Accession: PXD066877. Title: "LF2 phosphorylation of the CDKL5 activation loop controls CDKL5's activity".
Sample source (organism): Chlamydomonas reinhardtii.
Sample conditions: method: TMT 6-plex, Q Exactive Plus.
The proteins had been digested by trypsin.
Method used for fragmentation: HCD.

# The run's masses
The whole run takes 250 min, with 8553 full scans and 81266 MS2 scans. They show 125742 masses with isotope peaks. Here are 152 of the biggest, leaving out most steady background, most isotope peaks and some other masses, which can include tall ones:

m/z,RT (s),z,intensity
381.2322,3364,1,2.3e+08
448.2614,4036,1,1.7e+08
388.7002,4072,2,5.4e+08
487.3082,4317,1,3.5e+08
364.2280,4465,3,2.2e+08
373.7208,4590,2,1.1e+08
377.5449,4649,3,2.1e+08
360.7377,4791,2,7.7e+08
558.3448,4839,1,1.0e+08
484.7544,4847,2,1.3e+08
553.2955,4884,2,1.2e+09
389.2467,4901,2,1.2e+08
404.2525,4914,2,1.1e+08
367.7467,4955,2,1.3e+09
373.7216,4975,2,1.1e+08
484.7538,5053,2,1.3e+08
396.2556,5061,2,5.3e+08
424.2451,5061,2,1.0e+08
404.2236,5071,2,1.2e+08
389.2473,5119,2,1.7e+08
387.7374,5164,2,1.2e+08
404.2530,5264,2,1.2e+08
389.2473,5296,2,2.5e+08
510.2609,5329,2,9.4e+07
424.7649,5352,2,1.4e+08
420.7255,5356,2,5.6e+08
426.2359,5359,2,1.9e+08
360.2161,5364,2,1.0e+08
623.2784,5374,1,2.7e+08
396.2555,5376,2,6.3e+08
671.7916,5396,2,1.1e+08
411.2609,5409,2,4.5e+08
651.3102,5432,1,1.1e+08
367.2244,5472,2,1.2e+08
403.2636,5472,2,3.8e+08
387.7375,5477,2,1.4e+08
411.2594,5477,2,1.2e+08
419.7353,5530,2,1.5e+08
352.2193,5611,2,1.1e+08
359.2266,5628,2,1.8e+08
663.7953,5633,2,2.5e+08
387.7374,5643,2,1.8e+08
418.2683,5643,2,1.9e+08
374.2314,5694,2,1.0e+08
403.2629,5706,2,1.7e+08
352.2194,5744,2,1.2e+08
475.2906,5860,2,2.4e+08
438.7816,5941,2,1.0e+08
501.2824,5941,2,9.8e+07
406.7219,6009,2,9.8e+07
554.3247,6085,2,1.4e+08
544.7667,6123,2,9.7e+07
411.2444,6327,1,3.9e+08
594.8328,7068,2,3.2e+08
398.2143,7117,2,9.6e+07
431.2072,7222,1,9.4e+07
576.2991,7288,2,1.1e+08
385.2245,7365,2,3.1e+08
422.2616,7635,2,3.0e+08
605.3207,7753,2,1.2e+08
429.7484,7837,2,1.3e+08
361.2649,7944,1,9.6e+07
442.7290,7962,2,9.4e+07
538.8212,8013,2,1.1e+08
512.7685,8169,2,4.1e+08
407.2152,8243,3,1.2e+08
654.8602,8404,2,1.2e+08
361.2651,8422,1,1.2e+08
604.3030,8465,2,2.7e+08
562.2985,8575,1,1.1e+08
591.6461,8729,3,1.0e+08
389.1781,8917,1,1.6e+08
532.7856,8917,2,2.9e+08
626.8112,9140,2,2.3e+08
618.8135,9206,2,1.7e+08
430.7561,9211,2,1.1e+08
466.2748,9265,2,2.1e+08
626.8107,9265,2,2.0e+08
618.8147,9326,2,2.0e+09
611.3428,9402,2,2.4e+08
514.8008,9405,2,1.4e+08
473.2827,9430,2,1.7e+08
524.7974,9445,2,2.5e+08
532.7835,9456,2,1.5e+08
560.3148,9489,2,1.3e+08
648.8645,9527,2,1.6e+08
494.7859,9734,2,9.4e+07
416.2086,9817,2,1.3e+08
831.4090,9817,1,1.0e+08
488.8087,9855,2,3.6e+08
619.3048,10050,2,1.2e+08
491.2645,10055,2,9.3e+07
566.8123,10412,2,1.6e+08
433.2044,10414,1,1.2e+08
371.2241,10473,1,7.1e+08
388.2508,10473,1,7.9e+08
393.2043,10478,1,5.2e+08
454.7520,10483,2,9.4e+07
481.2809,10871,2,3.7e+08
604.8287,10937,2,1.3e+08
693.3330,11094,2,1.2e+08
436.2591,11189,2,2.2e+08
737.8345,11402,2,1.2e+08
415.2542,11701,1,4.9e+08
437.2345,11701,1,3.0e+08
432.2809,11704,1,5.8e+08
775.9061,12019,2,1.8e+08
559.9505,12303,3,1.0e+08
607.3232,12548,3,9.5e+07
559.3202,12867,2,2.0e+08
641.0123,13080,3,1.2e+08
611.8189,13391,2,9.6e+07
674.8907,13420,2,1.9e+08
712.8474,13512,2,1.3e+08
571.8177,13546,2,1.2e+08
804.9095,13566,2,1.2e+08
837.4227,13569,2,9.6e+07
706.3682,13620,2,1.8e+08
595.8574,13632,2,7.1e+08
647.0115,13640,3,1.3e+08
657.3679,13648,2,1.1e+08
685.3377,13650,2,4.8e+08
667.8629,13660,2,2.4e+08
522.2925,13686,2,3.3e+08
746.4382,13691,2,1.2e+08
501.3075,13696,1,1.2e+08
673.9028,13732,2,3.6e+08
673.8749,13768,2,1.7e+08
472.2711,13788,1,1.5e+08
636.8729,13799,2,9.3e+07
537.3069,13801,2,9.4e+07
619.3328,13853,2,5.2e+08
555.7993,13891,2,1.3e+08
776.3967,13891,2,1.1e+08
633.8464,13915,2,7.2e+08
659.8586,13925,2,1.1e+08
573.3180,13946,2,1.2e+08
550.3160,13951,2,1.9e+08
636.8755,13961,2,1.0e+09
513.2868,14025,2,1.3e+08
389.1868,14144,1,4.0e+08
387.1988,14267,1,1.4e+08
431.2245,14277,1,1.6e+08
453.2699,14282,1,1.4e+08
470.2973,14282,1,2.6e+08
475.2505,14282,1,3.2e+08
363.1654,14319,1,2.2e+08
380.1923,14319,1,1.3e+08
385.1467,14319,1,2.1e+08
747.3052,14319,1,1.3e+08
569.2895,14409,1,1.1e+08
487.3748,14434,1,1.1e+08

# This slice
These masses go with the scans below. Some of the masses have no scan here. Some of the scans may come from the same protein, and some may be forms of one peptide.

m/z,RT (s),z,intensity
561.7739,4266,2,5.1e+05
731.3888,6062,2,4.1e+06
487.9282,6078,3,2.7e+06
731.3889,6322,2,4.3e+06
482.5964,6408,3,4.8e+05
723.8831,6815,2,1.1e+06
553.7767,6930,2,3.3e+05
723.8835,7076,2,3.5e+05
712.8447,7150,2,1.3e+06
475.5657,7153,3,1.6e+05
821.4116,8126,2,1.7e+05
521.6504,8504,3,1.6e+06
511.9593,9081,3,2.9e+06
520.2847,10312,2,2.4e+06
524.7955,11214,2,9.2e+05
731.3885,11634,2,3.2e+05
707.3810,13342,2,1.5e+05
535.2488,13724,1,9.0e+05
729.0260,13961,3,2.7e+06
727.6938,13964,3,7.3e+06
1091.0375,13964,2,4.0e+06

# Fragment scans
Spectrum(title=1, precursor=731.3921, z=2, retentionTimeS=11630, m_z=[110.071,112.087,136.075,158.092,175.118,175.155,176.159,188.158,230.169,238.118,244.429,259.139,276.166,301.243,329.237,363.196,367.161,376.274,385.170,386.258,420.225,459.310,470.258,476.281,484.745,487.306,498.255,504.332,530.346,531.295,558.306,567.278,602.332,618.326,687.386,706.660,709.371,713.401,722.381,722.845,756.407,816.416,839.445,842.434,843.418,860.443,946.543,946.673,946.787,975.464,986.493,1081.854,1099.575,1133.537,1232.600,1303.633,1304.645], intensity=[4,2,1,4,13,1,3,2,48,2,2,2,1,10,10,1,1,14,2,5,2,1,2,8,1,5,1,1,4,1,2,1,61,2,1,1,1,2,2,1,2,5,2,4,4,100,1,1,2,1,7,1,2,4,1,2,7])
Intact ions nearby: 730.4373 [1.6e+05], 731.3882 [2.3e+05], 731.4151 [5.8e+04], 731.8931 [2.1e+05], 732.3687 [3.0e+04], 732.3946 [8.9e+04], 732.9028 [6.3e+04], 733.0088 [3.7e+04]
Peptide: [TMT6plex]-VGTDPGTELSTR [firm, 99%]
Explained peaks: 175.118: y1, 276.166: y2, 363.196: y3, 476.281: y4, 860.443: y8, 975.464: y9, 1133.537: y11, 567.278: y11(2+), 329.237: b1, 386.258: b2, 487.306: b3, 602.332: b4, 756.407: b6, 986.493: b8, 1099.575: b9, 158.092: y1-NH3, 259.139: y2-NH3, 842.434: y8-H2O, 843.418: y8-NH3, 839.445: b7-H2O, 301.243: a1, 459.310: a3, 722.381: precursor-H2O(2+), 385.170: internal PGTE, 498.255: internal PGTEL, 112.087: imm R-NH3, 230.169: whole tag

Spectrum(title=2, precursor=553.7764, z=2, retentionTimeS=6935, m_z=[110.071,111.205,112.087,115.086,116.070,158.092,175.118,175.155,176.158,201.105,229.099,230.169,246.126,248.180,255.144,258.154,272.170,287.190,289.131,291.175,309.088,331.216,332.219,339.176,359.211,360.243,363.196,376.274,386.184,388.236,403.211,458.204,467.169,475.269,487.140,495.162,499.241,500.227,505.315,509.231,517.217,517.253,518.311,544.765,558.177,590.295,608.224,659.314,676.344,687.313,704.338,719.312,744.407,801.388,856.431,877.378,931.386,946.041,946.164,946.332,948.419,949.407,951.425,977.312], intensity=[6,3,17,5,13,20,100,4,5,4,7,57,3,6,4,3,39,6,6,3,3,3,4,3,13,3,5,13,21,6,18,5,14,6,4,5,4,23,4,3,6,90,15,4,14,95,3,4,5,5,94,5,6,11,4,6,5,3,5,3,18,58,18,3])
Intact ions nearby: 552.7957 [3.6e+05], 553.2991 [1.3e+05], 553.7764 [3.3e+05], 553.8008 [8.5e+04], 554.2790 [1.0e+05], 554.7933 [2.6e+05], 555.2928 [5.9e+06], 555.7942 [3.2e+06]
Peptide: [TMT6plex]-GTSDNPMR [firm, 99%]
Explained peaks: 175.118: y1, 403.211: y3, 517.253: y4, 719.312: y6, 287.190: b1, 388.236: b2, 475.269: b3, 590.295: b4, 704.338: b5, 801.388: b6, 158.092: y1-NH3, 289.131: y2-NH3, 386.184: y3-NH3, 499.241: y4-H2O, 500.227: y4-NH3, 687.313: b5-NH3, 360.243: a2, 676.344: a5, 544.765: precursor-H2O(2+), 201.105: internal PM-CO, 229.099: internal PM, 112.087: imm R-NH3, 230.169: whole tag

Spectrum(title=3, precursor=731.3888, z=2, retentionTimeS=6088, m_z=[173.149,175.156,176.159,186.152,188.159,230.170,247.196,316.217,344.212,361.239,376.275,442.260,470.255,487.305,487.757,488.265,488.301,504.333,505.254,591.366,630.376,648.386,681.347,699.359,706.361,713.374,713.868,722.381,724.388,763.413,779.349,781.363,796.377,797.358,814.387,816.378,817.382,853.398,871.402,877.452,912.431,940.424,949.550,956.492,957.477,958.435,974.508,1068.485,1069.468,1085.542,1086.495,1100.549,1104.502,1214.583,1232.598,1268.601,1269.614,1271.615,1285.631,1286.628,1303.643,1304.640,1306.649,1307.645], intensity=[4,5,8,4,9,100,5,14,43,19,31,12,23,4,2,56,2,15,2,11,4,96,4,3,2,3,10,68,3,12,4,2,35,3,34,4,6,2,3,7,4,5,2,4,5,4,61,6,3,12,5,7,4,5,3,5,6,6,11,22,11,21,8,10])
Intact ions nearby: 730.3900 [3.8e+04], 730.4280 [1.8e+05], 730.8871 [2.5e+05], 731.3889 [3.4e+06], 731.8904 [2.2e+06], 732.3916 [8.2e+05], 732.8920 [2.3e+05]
Peptide: no confident match

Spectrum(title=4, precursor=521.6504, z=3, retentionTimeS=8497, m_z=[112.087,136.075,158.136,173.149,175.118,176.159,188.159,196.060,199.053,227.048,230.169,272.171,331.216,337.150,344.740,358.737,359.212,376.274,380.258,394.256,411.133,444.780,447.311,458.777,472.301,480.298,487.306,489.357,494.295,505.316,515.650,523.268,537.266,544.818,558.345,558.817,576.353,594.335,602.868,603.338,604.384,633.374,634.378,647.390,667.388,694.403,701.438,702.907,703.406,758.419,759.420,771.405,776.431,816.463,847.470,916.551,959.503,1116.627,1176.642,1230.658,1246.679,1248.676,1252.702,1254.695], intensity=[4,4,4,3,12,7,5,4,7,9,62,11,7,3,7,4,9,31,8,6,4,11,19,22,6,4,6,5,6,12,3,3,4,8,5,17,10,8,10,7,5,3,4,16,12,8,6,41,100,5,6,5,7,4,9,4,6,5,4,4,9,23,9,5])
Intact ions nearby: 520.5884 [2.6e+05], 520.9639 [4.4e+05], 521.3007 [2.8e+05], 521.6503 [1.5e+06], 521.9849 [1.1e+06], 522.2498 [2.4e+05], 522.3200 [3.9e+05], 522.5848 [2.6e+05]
Peptide: [TMT6plex]-EK[TMT6plex]AEAEAK[TMT6plex] [firm, 99%]
Explained peaks: 376.274: y1, 447.311: y2, 576.353: y3, 647.390: y4, 776.431: y5, 847.470: y6, 602.868: y7(2+), 359.212: b1, 358.737: b2(2+), 394.256: b3(2+), 916.551: b4, 458.777: b4(2+), 494.295: b5(2+), 1116.627: b6, 558.817: b6(2+), 594.335: b7(2+), 558.345: y3-H2O, 758.419: y5-H2O, 331.216: a1, 515.650: precursor-H2O(3+), 230.169: whole tag

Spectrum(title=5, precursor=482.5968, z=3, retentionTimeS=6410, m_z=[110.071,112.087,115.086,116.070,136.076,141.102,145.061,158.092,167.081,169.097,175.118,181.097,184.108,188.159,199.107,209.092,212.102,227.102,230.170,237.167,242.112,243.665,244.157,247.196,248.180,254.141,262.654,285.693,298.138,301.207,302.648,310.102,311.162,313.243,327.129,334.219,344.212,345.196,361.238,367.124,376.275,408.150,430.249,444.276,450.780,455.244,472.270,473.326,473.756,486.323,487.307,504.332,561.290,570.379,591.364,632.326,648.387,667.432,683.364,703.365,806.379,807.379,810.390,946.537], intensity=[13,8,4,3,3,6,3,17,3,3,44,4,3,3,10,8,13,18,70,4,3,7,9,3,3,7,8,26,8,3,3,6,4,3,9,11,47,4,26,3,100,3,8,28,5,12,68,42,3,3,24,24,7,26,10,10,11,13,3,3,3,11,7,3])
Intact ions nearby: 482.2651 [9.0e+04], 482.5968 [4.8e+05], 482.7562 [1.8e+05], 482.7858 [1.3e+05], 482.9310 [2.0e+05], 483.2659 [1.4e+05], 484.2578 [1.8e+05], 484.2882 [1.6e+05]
Peptide: [TMT6plex]-NQPNDGSQK[TMT6plex] [firm, 99%]
Explained peaks: 376.275: y1, 504.332: y2, 591.364: y3, 648.387: y4, 344.212: b1, 472.270: b2, 683.364: b4, 486.323: y2-H2O, 487.307: y2-NH3, 244.157: y2-NH3(2+), 455.244: b2-NH3, 444.276: a2, 327.129: internal PND, 230.170: whole tag

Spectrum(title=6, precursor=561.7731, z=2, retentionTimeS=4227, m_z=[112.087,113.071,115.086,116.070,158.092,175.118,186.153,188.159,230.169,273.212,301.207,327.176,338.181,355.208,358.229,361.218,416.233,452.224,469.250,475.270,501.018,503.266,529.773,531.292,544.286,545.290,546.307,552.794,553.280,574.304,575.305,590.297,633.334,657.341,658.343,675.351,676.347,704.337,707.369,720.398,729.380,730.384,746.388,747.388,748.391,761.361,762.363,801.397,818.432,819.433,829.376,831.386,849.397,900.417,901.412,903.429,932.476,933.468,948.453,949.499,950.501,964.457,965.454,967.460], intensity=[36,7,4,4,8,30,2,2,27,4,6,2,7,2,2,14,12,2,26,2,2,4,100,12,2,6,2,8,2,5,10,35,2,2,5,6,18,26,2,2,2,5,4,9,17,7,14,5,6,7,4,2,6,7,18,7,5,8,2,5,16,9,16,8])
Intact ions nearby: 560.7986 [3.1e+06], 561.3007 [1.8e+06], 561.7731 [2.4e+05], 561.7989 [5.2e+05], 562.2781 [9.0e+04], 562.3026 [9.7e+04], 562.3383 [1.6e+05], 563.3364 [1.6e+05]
Compared with scan 2, this peptide measures about 15.99 Da heavier. Shared peaks include scan 2's b3, b4, b5, b6 and y1.
Peptide: [TMT6plex]-GTSDNPM[Oxidation]R [firm, 98%]
Explained peaks: 175.118: y1, 475.270: b3, 590.297: b4, 704.337: b5, 801.397: b6, 158.092: y1-NH3, 355.208: y3-CH4SO, 469.250: y4-CH4SO, 676.347: a5, 529.773: precursor-CH4SO(2+), 112.087: imm R-NH3, 230.169: whole tag

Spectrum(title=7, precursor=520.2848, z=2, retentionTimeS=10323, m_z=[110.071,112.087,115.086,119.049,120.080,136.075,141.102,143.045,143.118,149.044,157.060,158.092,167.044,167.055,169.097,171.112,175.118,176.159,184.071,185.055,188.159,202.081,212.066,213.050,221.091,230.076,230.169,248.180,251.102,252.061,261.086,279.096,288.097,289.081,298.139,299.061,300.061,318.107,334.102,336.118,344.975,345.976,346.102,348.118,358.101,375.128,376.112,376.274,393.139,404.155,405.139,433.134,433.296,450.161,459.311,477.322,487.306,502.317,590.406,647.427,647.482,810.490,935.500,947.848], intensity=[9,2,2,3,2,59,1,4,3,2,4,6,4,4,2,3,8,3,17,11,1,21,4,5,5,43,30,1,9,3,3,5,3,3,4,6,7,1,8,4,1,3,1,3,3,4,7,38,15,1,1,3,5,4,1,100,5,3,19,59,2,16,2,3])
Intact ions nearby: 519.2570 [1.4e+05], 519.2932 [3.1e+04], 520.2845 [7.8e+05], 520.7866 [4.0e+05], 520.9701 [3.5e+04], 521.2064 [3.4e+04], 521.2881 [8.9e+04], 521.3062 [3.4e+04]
Peptide: NDYGITK[TMT6plex] [firm, 98%]
Explained peaks: 376.274: y1, 477.322: y2, 590.406: y3, 647.427: y4, 810.490: y5, 230.076: b2, 393.139: b3, 450.161: b4, 459.311: y2-H2O, 212.066: b2-H2O, 213.050: b2-NH3, 375.128: b3-H2O, 376.112: b3-NH3, 433.134: b4-NH3, 202.081: a2, 143.118: internal GI-CO, 171.112: internal GI, 221.091: internal YG, 251.102: internal DY-CO, 279.096: internal DY, 336.118: internal DYG, 136.075: imm Y, 230.169: whole tag

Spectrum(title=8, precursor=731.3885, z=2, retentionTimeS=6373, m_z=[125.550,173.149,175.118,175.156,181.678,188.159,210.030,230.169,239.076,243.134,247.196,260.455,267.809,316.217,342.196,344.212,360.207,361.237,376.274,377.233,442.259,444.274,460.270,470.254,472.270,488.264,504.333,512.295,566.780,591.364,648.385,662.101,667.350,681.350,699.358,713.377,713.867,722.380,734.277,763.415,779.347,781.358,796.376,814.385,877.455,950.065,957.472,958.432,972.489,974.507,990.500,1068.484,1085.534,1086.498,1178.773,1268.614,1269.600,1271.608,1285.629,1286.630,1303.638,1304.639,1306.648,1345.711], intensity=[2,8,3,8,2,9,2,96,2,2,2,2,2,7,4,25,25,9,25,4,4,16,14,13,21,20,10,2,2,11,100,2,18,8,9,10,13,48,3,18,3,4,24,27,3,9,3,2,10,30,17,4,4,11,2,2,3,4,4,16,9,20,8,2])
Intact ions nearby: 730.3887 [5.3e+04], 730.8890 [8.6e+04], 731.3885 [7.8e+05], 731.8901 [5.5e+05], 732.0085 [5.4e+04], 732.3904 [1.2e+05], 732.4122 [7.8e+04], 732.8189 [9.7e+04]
Against scan 5, the neutral mass is about 15.99 Da heavier. Recurring here: that scan's b1, b2, y1, y2, y3 and y4. Moved by the same mass: scan 5's b4 to 699.358.
Peptide: [TMT6plex]-NQP[Oxidation]NDGSQK[TMT6plex] [fair, 65%]
Explained peaks: 376.274: y1, 504.333: y2, 591.364: y3, 648.385: y4, 763.415: y5, 877.455: y6, 990.500: y7, 344.212: b1, 472.270: b2, 699.358: b4, 814.385: b5, 958.432: b7, 1086.498: b8, 972.489: y7-H2O, 681.350: b4-H2O, 796.376: b5-H2O, 1068.484: b8-H2O, 316.217: a1, 444.274: a2, 722.380: precursor-H2O(2+), 230.169: whole tag

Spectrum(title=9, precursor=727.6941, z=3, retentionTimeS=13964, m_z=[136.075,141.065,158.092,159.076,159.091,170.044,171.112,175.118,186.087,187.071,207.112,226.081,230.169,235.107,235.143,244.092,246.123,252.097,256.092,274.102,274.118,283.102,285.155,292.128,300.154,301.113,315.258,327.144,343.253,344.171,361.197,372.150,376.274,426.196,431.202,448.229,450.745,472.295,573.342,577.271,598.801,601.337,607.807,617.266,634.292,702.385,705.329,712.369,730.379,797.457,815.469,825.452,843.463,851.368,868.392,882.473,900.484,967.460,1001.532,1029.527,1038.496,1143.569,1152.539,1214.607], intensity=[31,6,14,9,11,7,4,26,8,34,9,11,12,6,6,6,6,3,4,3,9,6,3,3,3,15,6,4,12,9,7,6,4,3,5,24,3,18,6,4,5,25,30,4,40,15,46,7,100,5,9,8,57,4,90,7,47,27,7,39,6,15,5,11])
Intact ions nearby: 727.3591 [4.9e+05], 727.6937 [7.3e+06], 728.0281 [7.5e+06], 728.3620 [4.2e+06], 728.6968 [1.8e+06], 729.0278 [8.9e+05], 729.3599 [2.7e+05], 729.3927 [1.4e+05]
Peptide: [TMT6plex]-IEEELGENAVYAGESWR [firm, 99%]
Explained peaks: 175.118: y1, 361.197: y2, 448.229: y3, 577.271: y4, 634.292: y5, 705.329: y6, 868.392: y7, 967.460: y8, 1038.496: y9, 1152.539: y10, 343.253: b1, 472.295: b2, 601.337: b3, 730.379: b4, 843.463: b5, 900.484: b6, 1029.527: b7, 1143.569: b8, 1214.607: b9, 158.092: y1-NH3, 344.171: y2-NH3, 431.202: y3-NH3, 617.266: y5-NH3, 851.368: y7-NH3, 712.369: b4-H2O, 825.452: b5-H2O, 882.473: b6-H2O, 315.258: a1, 573.342: a3, 702.385: a4, 815.469: a5, 1001.532: a7, 159.076: internal GE-CO, 171.112: internal LG, 186.087: internal NA, 187.071: internal GE, 207.112: internal YA-CO, 226.081: internal EN-H2O, 235.107: internal YA, 244.092: internal EN, 246.123: internal SW-CO, 256.092: internal GES-H2O, 274.102: internal GES, 274.118: internal SW, 283.102: internal GEN-H2O, 285.155: internal NAV, 292.128: internal YAG, 300.154: internal ELG, 301.113: internal GEN, 372.150: internal GENA, 136.075: imm Y, 159.091: imm W, 230.169: whole tag

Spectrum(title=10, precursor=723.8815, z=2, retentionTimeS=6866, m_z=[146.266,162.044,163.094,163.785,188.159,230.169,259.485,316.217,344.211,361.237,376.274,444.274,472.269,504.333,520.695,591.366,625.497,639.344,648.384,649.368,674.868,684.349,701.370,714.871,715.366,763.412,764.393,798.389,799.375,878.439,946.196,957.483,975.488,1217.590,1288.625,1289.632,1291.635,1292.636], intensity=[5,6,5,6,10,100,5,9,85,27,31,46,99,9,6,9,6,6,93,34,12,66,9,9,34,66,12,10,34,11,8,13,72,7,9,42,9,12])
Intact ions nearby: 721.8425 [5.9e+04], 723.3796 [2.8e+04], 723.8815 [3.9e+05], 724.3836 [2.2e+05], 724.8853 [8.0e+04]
Relative to scan 5, the neutral mass is about 0.98 Da heavier. The peaks in common include that scan's b1, b2, y1, y2, y3 and y4. Shifted by that mass: that scan's b4 to 684.349.
Peptide: [TMT6plex]-NQPN[Deamidated]DGSQK[TMT6plex] [firm, 99%]
Explained peaks: 376.274: y1, 504.333: y2, 591.366: y3, 648.384: y4, 763.412: y5, 878.439: y6, 975.488: y7, 344.211: b1, 472.269: b2, 684.349: b4, 799.375: b5, 957.483: y7-H2O, 316.217: a1, 444.274: a2, 714.871: precursor-H2O(2+), 715.366: precursor-NH3(2+), 230.169: whole tag

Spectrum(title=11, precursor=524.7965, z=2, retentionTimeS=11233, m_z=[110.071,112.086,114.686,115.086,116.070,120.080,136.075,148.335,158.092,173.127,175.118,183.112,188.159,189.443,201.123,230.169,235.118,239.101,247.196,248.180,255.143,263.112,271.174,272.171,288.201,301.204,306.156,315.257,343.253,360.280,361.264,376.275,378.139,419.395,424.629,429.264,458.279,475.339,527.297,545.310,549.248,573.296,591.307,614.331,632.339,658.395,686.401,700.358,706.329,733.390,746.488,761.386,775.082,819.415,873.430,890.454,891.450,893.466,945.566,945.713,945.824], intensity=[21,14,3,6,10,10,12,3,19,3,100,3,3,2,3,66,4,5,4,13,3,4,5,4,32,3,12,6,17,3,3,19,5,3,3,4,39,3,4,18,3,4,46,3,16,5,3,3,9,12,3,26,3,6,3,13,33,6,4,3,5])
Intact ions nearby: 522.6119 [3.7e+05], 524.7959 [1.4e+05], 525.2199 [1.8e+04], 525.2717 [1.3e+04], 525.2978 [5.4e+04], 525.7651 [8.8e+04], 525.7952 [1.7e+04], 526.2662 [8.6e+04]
Peptide: [TMT6plex]-LDSSELR [firm, 98%]
Explained peaks: 175.118: y1, 288.201: y2, 591.307: y5, 706.329: y6, 343.253: b1, 458.279: b2, 545.310: b3, 632.339: b4, 761.386: b5, 158.092: y1-NH3, 271.174: y2-NH3, 573.296: y5-H2O, 527.297: b3-H2O, 614.331: b4-H2O, 315.257: a1, 733.390: a5, 112.086: imm R-NH3, 230.169: whole tag

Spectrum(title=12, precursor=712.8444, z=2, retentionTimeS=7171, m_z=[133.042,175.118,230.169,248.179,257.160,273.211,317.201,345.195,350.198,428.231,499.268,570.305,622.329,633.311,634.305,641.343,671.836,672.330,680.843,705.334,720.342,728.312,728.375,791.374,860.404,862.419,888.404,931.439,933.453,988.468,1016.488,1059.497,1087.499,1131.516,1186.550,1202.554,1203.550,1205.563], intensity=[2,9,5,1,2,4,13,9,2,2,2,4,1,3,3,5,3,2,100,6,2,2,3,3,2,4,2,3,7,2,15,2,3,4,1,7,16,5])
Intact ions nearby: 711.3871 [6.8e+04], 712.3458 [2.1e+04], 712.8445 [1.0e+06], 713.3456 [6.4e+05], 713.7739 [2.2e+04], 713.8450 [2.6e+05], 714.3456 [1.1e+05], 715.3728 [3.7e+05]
Peptide: [TMT6plex]-DM[Oxidation]AAASC[Carbamidomethyl]QAVR [firm, 99%]
Explained peaks: 175.118: y1, 633.311: y5, 720.342: y6, 791.374: y7, 862.419: y8, 933.453: y9, 345.195: b1, 634.305: b4, 705.334: b5, 257.160: y2-NH3, 1016.488: y10-CH4SO, 428.231: b2-CH4SO, 499.268: b3-CH4SO, 570.305: b4-CH4SO, 641.343: b5-CH4SO, 728.375: b6-CH4SO, 888.404: b7-CH4SO, 1087.499: b9-CH4SO, 317.201: a1, 680.843: precursor-CH4SO(2+), 133.042: imm C(cam), 230.169: whole tag

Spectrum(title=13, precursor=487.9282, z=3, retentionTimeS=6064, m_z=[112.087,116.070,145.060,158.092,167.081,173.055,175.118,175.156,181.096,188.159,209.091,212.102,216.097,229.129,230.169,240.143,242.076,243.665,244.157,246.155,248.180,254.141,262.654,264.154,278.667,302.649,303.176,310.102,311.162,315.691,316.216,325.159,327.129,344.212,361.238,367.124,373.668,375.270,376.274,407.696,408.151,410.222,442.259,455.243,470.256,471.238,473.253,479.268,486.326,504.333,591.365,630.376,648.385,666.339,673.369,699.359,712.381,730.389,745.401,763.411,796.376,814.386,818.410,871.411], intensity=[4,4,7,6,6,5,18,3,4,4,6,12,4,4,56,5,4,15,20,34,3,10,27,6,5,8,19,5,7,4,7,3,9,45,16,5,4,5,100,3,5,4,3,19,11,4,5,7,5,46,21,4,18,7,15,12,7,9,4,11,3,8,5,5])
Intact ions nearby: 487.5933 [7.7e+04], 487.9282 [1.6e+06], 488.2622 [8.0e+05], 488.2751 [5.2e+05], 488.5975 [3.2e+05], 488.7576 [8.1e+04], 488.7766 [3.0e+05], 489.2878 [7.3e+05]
Against scan 5, the neutral mass is about 15.99 Da heavier. Recurring here: that scan's b1, y1, y2, y3 and y4. Shifted by that mass: that scan's b4 to 699.359.
Peptide: [TMT6plex]-NQP[Oxidation]NDGSQK[TMT6plex] [fair, 70%]
Explained peaks: 376.274: y1, 504.333: y2, 591.365: y3, 648.385: y4, 763.411: y5, 344.212: b1, 699.359: b4, 814.386: b5, 871.411: b6, 244.157: y2-NH3(2+), 630.376: y4-H2O, 315.691: y4-H2O(2+), 745.401: y5-H2O, 455.243: b2-NH3, 796.376: b5-H2O, 316.216: a1, 145.060: internal GS, 173.055: internal DG, 216.097: internal SQ, 230.169: whole tag

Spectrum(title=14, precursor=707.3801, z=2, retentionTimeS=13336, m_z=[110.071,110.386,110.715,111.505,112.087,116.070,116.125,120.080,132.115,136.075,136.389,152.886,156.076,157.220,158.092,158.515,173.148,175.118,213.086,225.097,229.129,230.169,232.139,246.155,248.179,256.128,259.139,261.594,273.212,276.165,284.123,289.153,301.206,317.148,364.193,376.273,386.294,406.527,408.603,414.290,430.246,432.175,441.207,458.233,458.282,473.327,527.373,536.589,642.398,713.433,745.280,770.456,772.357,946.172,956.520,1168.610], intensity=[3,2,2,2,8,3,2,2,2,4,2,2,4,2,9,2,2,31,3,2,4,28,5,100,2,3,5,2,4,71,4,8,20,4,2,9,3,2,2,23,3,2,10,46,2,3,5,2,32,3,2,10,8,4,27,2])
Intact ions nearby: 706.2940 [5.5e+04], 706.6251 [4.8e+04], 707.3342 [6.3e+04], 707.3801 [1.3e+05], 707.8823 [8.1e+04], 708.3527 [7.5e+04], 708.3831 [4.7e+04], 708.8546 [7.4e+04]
Peptide: [TMT6plex]-ALLDAGADPDAR [firm, 99%]
Explained peaks: 175.118: y1, 246.155: y2, 458.233: y4, 772.357: y8, 301.206: b1, 414.290: b2, 527.373: b3, 642.398: b4, 713.433: b5, 770.456: b6, 956.520: b8, 1168.610: b10, 158.092: y1-NH3, 229.129: y2-NH3, 441.207: y4-NH3, 273.212: a1, 386.294: a2, 213.086: internal DP, 284.123: internal ADP, 112.087: imm R-NH3, 230.169: whole tag

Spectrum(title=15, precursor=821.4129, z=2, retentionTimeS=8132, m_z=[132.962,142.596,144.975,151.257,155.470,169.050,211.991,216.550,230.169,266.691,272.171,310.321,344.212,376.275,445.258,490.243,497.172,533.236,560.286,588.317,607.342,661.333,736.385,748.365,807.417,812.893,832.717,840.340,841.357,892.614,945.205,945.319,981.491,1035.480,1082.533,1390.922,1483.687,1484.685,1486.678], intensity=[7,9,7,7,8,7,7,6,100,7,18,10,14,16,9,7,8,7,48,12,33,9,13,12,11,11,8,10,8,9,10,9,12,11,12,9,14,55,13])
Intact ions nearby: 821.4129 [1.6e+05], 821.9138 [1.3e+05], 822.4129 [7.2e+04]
Peptide: [TMT6plex]-NTDTSSAEC[Carbamidomethyl]AK[TMT6plex] [firm, 99%]
Explained peaks: 376.275: y1, 607.342: y3, 736.385: y4, 807.417: y5, 981.491: y7, 1082.533: y8, 344.212: b1, 445.258: b2, 560.286: b3, 661.333: b4, 748.365: b5, 1035.480: b8, 812.893: precursor-NH3(2+), 230.169: whole tag

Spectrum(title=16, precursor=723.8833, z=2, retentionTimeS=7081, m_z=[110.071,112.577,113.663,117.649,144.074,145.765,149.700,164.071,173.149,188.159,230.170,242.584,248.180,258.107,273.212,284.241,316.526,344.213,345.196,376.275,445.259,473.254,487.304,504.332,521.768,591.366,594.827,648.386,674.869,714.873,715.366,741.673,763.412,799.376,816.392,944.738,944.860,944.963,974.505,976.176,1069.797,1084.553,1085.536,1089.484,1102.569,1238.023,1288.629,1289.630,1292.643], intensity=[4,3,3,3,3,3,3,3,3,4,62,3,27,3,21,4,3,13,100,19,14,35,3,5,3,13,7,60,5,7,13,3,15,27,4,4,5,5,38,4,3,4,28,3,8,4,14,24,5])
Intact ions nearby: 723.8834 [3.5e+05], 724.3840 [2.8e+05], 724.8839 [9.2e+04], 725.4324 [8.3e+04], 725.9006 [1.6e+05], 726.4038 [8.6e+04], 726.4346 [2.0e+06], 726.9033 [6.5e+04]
Same precursor as scan 10, but 4 min later. A modification may sit on another residue here, which would move the fragments between the two sites. The peaks in common include scan 10's b5, y1, y2, y3, y4 and y5.
Peptide: [TMT6plex]-N[Deamidated]QPNDGSQK[TMT6plex] [firm, 99%]
Explained peaks: 376.275: y1, 504.332: y2, 591.366: y3, 648.386: y4, 763.412: y5, 974.505: y7, 1102.569: y8, 345.196: b1, 473.254: b2, 799.376: b5, 487.304: y2-NH3, 1084.553: y8-H2O, 1085.536: y8-NH3, 445.259: a2, 714.873: precursor-H2O(2+), 715.366: precursor-NH3(2+), 230.170: whole tag

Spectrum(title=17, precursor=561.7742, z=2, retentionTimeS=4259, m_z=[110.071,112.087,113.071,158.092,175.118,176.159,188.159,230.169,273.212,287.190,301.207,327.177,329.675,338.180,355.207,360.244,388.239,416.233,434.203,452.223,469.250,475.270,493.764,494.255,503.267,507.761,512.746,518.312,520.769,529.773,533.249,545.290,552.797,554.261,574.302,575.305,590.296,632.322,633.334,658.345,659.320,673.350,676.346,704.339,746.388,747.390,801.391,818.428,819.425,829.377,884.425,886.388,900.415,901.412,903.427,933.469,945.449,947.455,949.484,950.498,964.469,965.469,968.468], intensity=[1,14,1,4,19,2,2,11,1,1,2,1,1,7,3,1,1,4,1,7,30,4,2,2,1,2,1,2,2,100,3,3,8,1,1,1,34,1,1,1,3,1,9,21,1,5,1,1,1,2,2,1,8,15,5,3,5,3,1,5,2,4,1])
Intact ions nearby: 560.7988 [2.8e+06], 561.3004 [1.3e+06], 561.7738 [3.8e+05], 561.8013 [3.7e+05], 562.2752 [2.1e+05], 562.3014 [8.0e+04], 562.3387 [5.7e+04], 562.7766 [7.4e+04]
Same precursor as scan 6. Recurring here: scan 6's b3, b4, b5, b6 and y1.
Peptide: [TMT6plex]-GTSDNPM[Oxidation]R [firm, 99%]
Explained peaks: 175.118: y1, 533.249: y4, 287.190: b1, 388.239: b2, 475.270: b3, 590.296: b4, 704.339: b5, 801.391: b6, 158.092: y1-NH3, 355.207: y3-CH4SO, 469.250: y4-CH4SO, 884.425: b7-CH4SO, 360.244: a2, 676.346: a5, 529.773: precursor-CH4SO(2+), 112.087: imm R-NH3, 230.169: whole tag

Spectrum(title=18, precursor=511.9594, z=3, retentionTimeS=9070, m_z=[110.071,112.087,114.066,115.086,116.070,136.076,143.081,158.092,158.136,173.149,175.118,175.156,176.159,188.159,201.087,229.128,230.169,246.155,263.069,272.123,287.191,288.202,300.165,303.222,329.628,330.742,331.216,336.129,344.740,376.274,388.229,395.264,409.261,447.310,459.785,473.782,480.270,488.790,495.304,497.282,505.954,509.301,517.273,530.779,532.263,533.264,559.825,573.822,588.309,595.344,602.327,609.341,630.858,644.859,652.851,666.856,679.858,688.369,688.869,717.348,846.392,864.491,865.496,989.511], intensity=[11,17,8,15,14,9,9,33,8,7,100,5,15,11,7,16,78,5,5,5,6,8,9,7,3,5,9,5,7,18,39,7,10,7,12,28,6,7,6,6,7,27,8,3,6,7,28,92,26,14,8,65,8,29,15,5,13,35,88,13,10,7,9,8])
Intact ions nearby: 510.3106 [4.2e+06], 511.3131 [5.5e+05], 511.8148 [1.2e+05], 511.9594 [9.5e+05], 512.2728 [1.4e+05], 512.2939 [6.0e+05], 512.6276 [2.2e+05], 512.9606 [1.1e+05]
Peptide: [TMT6plex]-TK[TMT6plex]EEAEAAAR [firm, 99%]
Explained peaks: 175.118: y1, 246.155: y2, 388.229: y4, 517.273: y5, 588.309: y6, 717.348: y7, 846.392: y8, 602.327: y9(2+), 331.216: b1, 344.740: b2(2+), 409.261: b3(2+), 473.782: b4(2+), 509.301: b5(2+), 573.822: b6(2+), 609.341: b7(2+), 644.859: b8(2+), 158.092: y1-NH3, 229.128: y2-NH3, 300.165: y3-NH3, 303.222: a1, 505.954: precursor-H2O(3+), 115.086: internal AA-CO, 143.081: internal AA, 201.087: internal EA, 272.123: internal AEA, 112.087: imm R-NH3, 230.169: whole tag

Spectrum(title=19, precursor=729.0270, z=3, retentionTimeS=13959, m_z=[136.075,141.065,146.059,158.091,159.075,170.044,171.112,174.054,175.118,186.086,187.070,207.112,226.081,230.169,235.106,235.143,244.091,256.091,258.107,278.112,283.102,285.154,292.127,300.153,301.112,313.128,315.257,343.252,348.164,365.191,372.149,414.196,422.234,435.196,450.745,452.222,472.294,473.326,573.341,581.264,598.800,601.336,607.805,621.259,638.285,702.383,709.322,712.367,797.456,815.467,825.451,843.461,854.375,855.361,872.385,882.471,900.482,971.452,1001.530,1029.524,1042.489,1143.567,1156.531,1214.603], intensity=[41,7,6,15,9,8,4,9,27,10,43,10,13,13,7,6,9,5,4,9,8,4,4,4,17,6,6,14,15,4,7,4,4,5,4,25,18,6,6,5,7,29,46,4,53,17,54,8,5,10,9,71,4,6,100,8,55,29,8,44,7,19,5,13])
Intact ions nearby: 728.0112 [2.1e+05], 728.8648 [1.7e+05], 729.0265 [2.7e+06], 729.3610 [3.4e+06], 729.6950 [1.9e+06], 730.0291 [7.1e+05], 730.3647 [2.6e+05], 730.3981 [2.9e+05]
Against scan 9, this peptide measures about 4.00 Da heavier. Recurring here: that scan's b2, b3, b5, b6, b7, b8, b9 and y1. Moved by the same mass: that scan's y2 to 365.191, y3 to 452.222, y4 to 581.264, y5 to 638.285, y6 to 709.322.
Peptide: [TMT6plex]-IEEELGENAVYAGESW[Trp->Kynurenin]R [good, 90%]
Explained peaks: 175.118: y1, 365.191: y2, 452.222: y3, 581.264: y4, 638.285: y5, 709.322: y6, 872.385: y7, 971.452: y8, 1042.489: y9, 1156.531: y10, 343.252: b1, 472.294: b2, 601.336: b3, 843.461: b5, 900.482: b6, 1029.524: b7, 1143.567: b8, 1214.603: b9, 158.091: y1-NH3, 348.164: y2-NH3, 435.196: y3-NH3, 621.259: y5-NH3, 854.375: y7-H2O, 855.361: y7-NH3, 712.367: b4-H2O, 825.451: b5-H2O, 882.471: b6-H2O, 315.257: a1, 573.341: a3, 815.467: a5, 1001.530: a7, 159.075: internal GE-CO, 171.112: internal LG, 186.086: internal NA, 187.070: internal GE, 207.112: internal YA-CO, 226.081: internal EN-H2O, 235.106: internal YA, 244.091: internal EN, 258.107: internal AGE, 278.112: internal SW[Trp->Kynurenin], 283.102: internal GEN-H2O, 285.154: internal NAV, 292.127: internal YAG, 300.153: internal ELG, 301.112: internal GEN, 372.149: internal GENA, 414.196: internal LGEN, 136.075: imm Y, 230.169: whole tag

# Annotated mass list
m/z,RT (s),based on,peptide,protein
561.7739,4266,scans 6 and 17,[TMT6plex]-GTSDNPM[Oxidation]R,valine--tRNA ligase (A0A2K3D577)
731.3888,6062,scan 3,unassigned,-
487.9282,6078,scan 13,[TMT6plex]-NQP[Oxidation]NDGSQK[TMT6plex] (uncertain),"phosphopyruvate hydratase (A8JH98), if the peptide is right"
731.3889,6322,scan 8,[TMT6plex]-NQP[Oxidation]NDGSQK[TMT6plex] (uncertain),"phosphopyruvate hydratase (A8JH98), if the peptide is right"
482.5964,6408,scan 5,[TMT6plex]-NQPNDGSQK[TMT6plex],phosphopyruvate hydratase (A8JH98)
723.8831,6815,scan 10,[TMT6plex]-NQPN[Deamidated]DGSQK[TMT6plex],phosphopyruvate hydratase (A8JH98)
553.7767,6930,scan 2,[TMT6plex]-GTSDNPMR,valine--tRNA ligase (A0A2K3D577)
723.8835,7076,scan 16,[TMT6plex]-N[Deamidated]QPNDGSQK[TMT6plex],phosphopyruvate hydratase (A8JH98)
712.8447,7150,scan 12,[TMT6plex]-DM[Oxidation]AAASC[Carbamidomethyl]QAVR,valine--tRNA ligase (A0A2K3D577)
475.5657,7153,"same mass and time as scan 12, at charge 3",[TMT6plex]-DM[Oxidation]AAASC[Carbamidomethyl]QAVR,valine--tRNA ligase (A0A2K3D577)
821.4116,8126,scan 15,[TMT6plex]-NTDTSSAEC[Carbamidomethyl]AK[TMT6plex],Uncharacterized protein (A0A2K3E1T9)
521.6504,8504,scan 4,[TMT6plex]-EK[TMT6plex]AEAEAK[TMT6plex],valine--tRNA ligase (A0A2K3D577)
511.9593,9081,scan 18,[TMT6plex]-TK[TMT6plex]EEAEAAAR,valine--tRNA ligase (A0A2K3D577)
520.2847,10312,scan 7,NDYGITK[TMT6plex],valine--tRNA ligase (A0A2K3D577)
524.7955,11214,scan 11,[TMT6plex]-LDSSELR,Importin N-terminal domain-containing protein (A0A2K3D245)
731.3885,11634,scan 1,[TMT6plex]-VGTDPGTELSTR,Importin N-terminal domain-containing protein (A0A2K3D245)
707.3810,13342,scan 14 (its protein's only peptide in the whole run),[TMT6plex]-ALLDAGADPDAR,Uncharacterized protein (A0A2K3CVW7) (rests on one peptide)
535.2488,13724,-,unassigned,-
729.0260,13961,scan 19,[TMT6plex]-IEEELGENAVYAGESW[Trp->Kynurenin]R,phosphopyruvate hydratase (A8JH98)
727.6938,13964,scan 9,[TMT6plex]-IEEELGENAVYAGESWR,phosphopyruvate hydratase (A8JH98)
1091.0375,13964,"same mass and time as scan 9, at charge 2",[TMT6plex]-IEEELGENAVYAGESWR,phosphopyruvate hydratase (A8JH98)

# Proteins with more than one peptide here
- Scans 1 and 11: 2 peptides of Importin N-terminal domain-containing protein (CHLRE_12g490850v5, A0A2K3D245). These scans cover residues 264-275 and 577-583 of its 1106 residues.
- Scans 2, 4, 6, 7, 12, 17 and 18: 5 peptides of valine--tRNA ligase (CHLRE_12g537100v5, A0A2K3D577). These scans cover residues 288-295, 673-680, 705-715, 785-794 and 1156-1162 of its 1299 residues.
- Scans 5, 9, 10, 16 and 19: 2 peptides of phosphopyruvate hydratase (CHLRE_12g513200v5, A8JH98). These scans cover residues 306-314 and 457-473 of its 477 residues. Scans 8 and 13 may belong here too.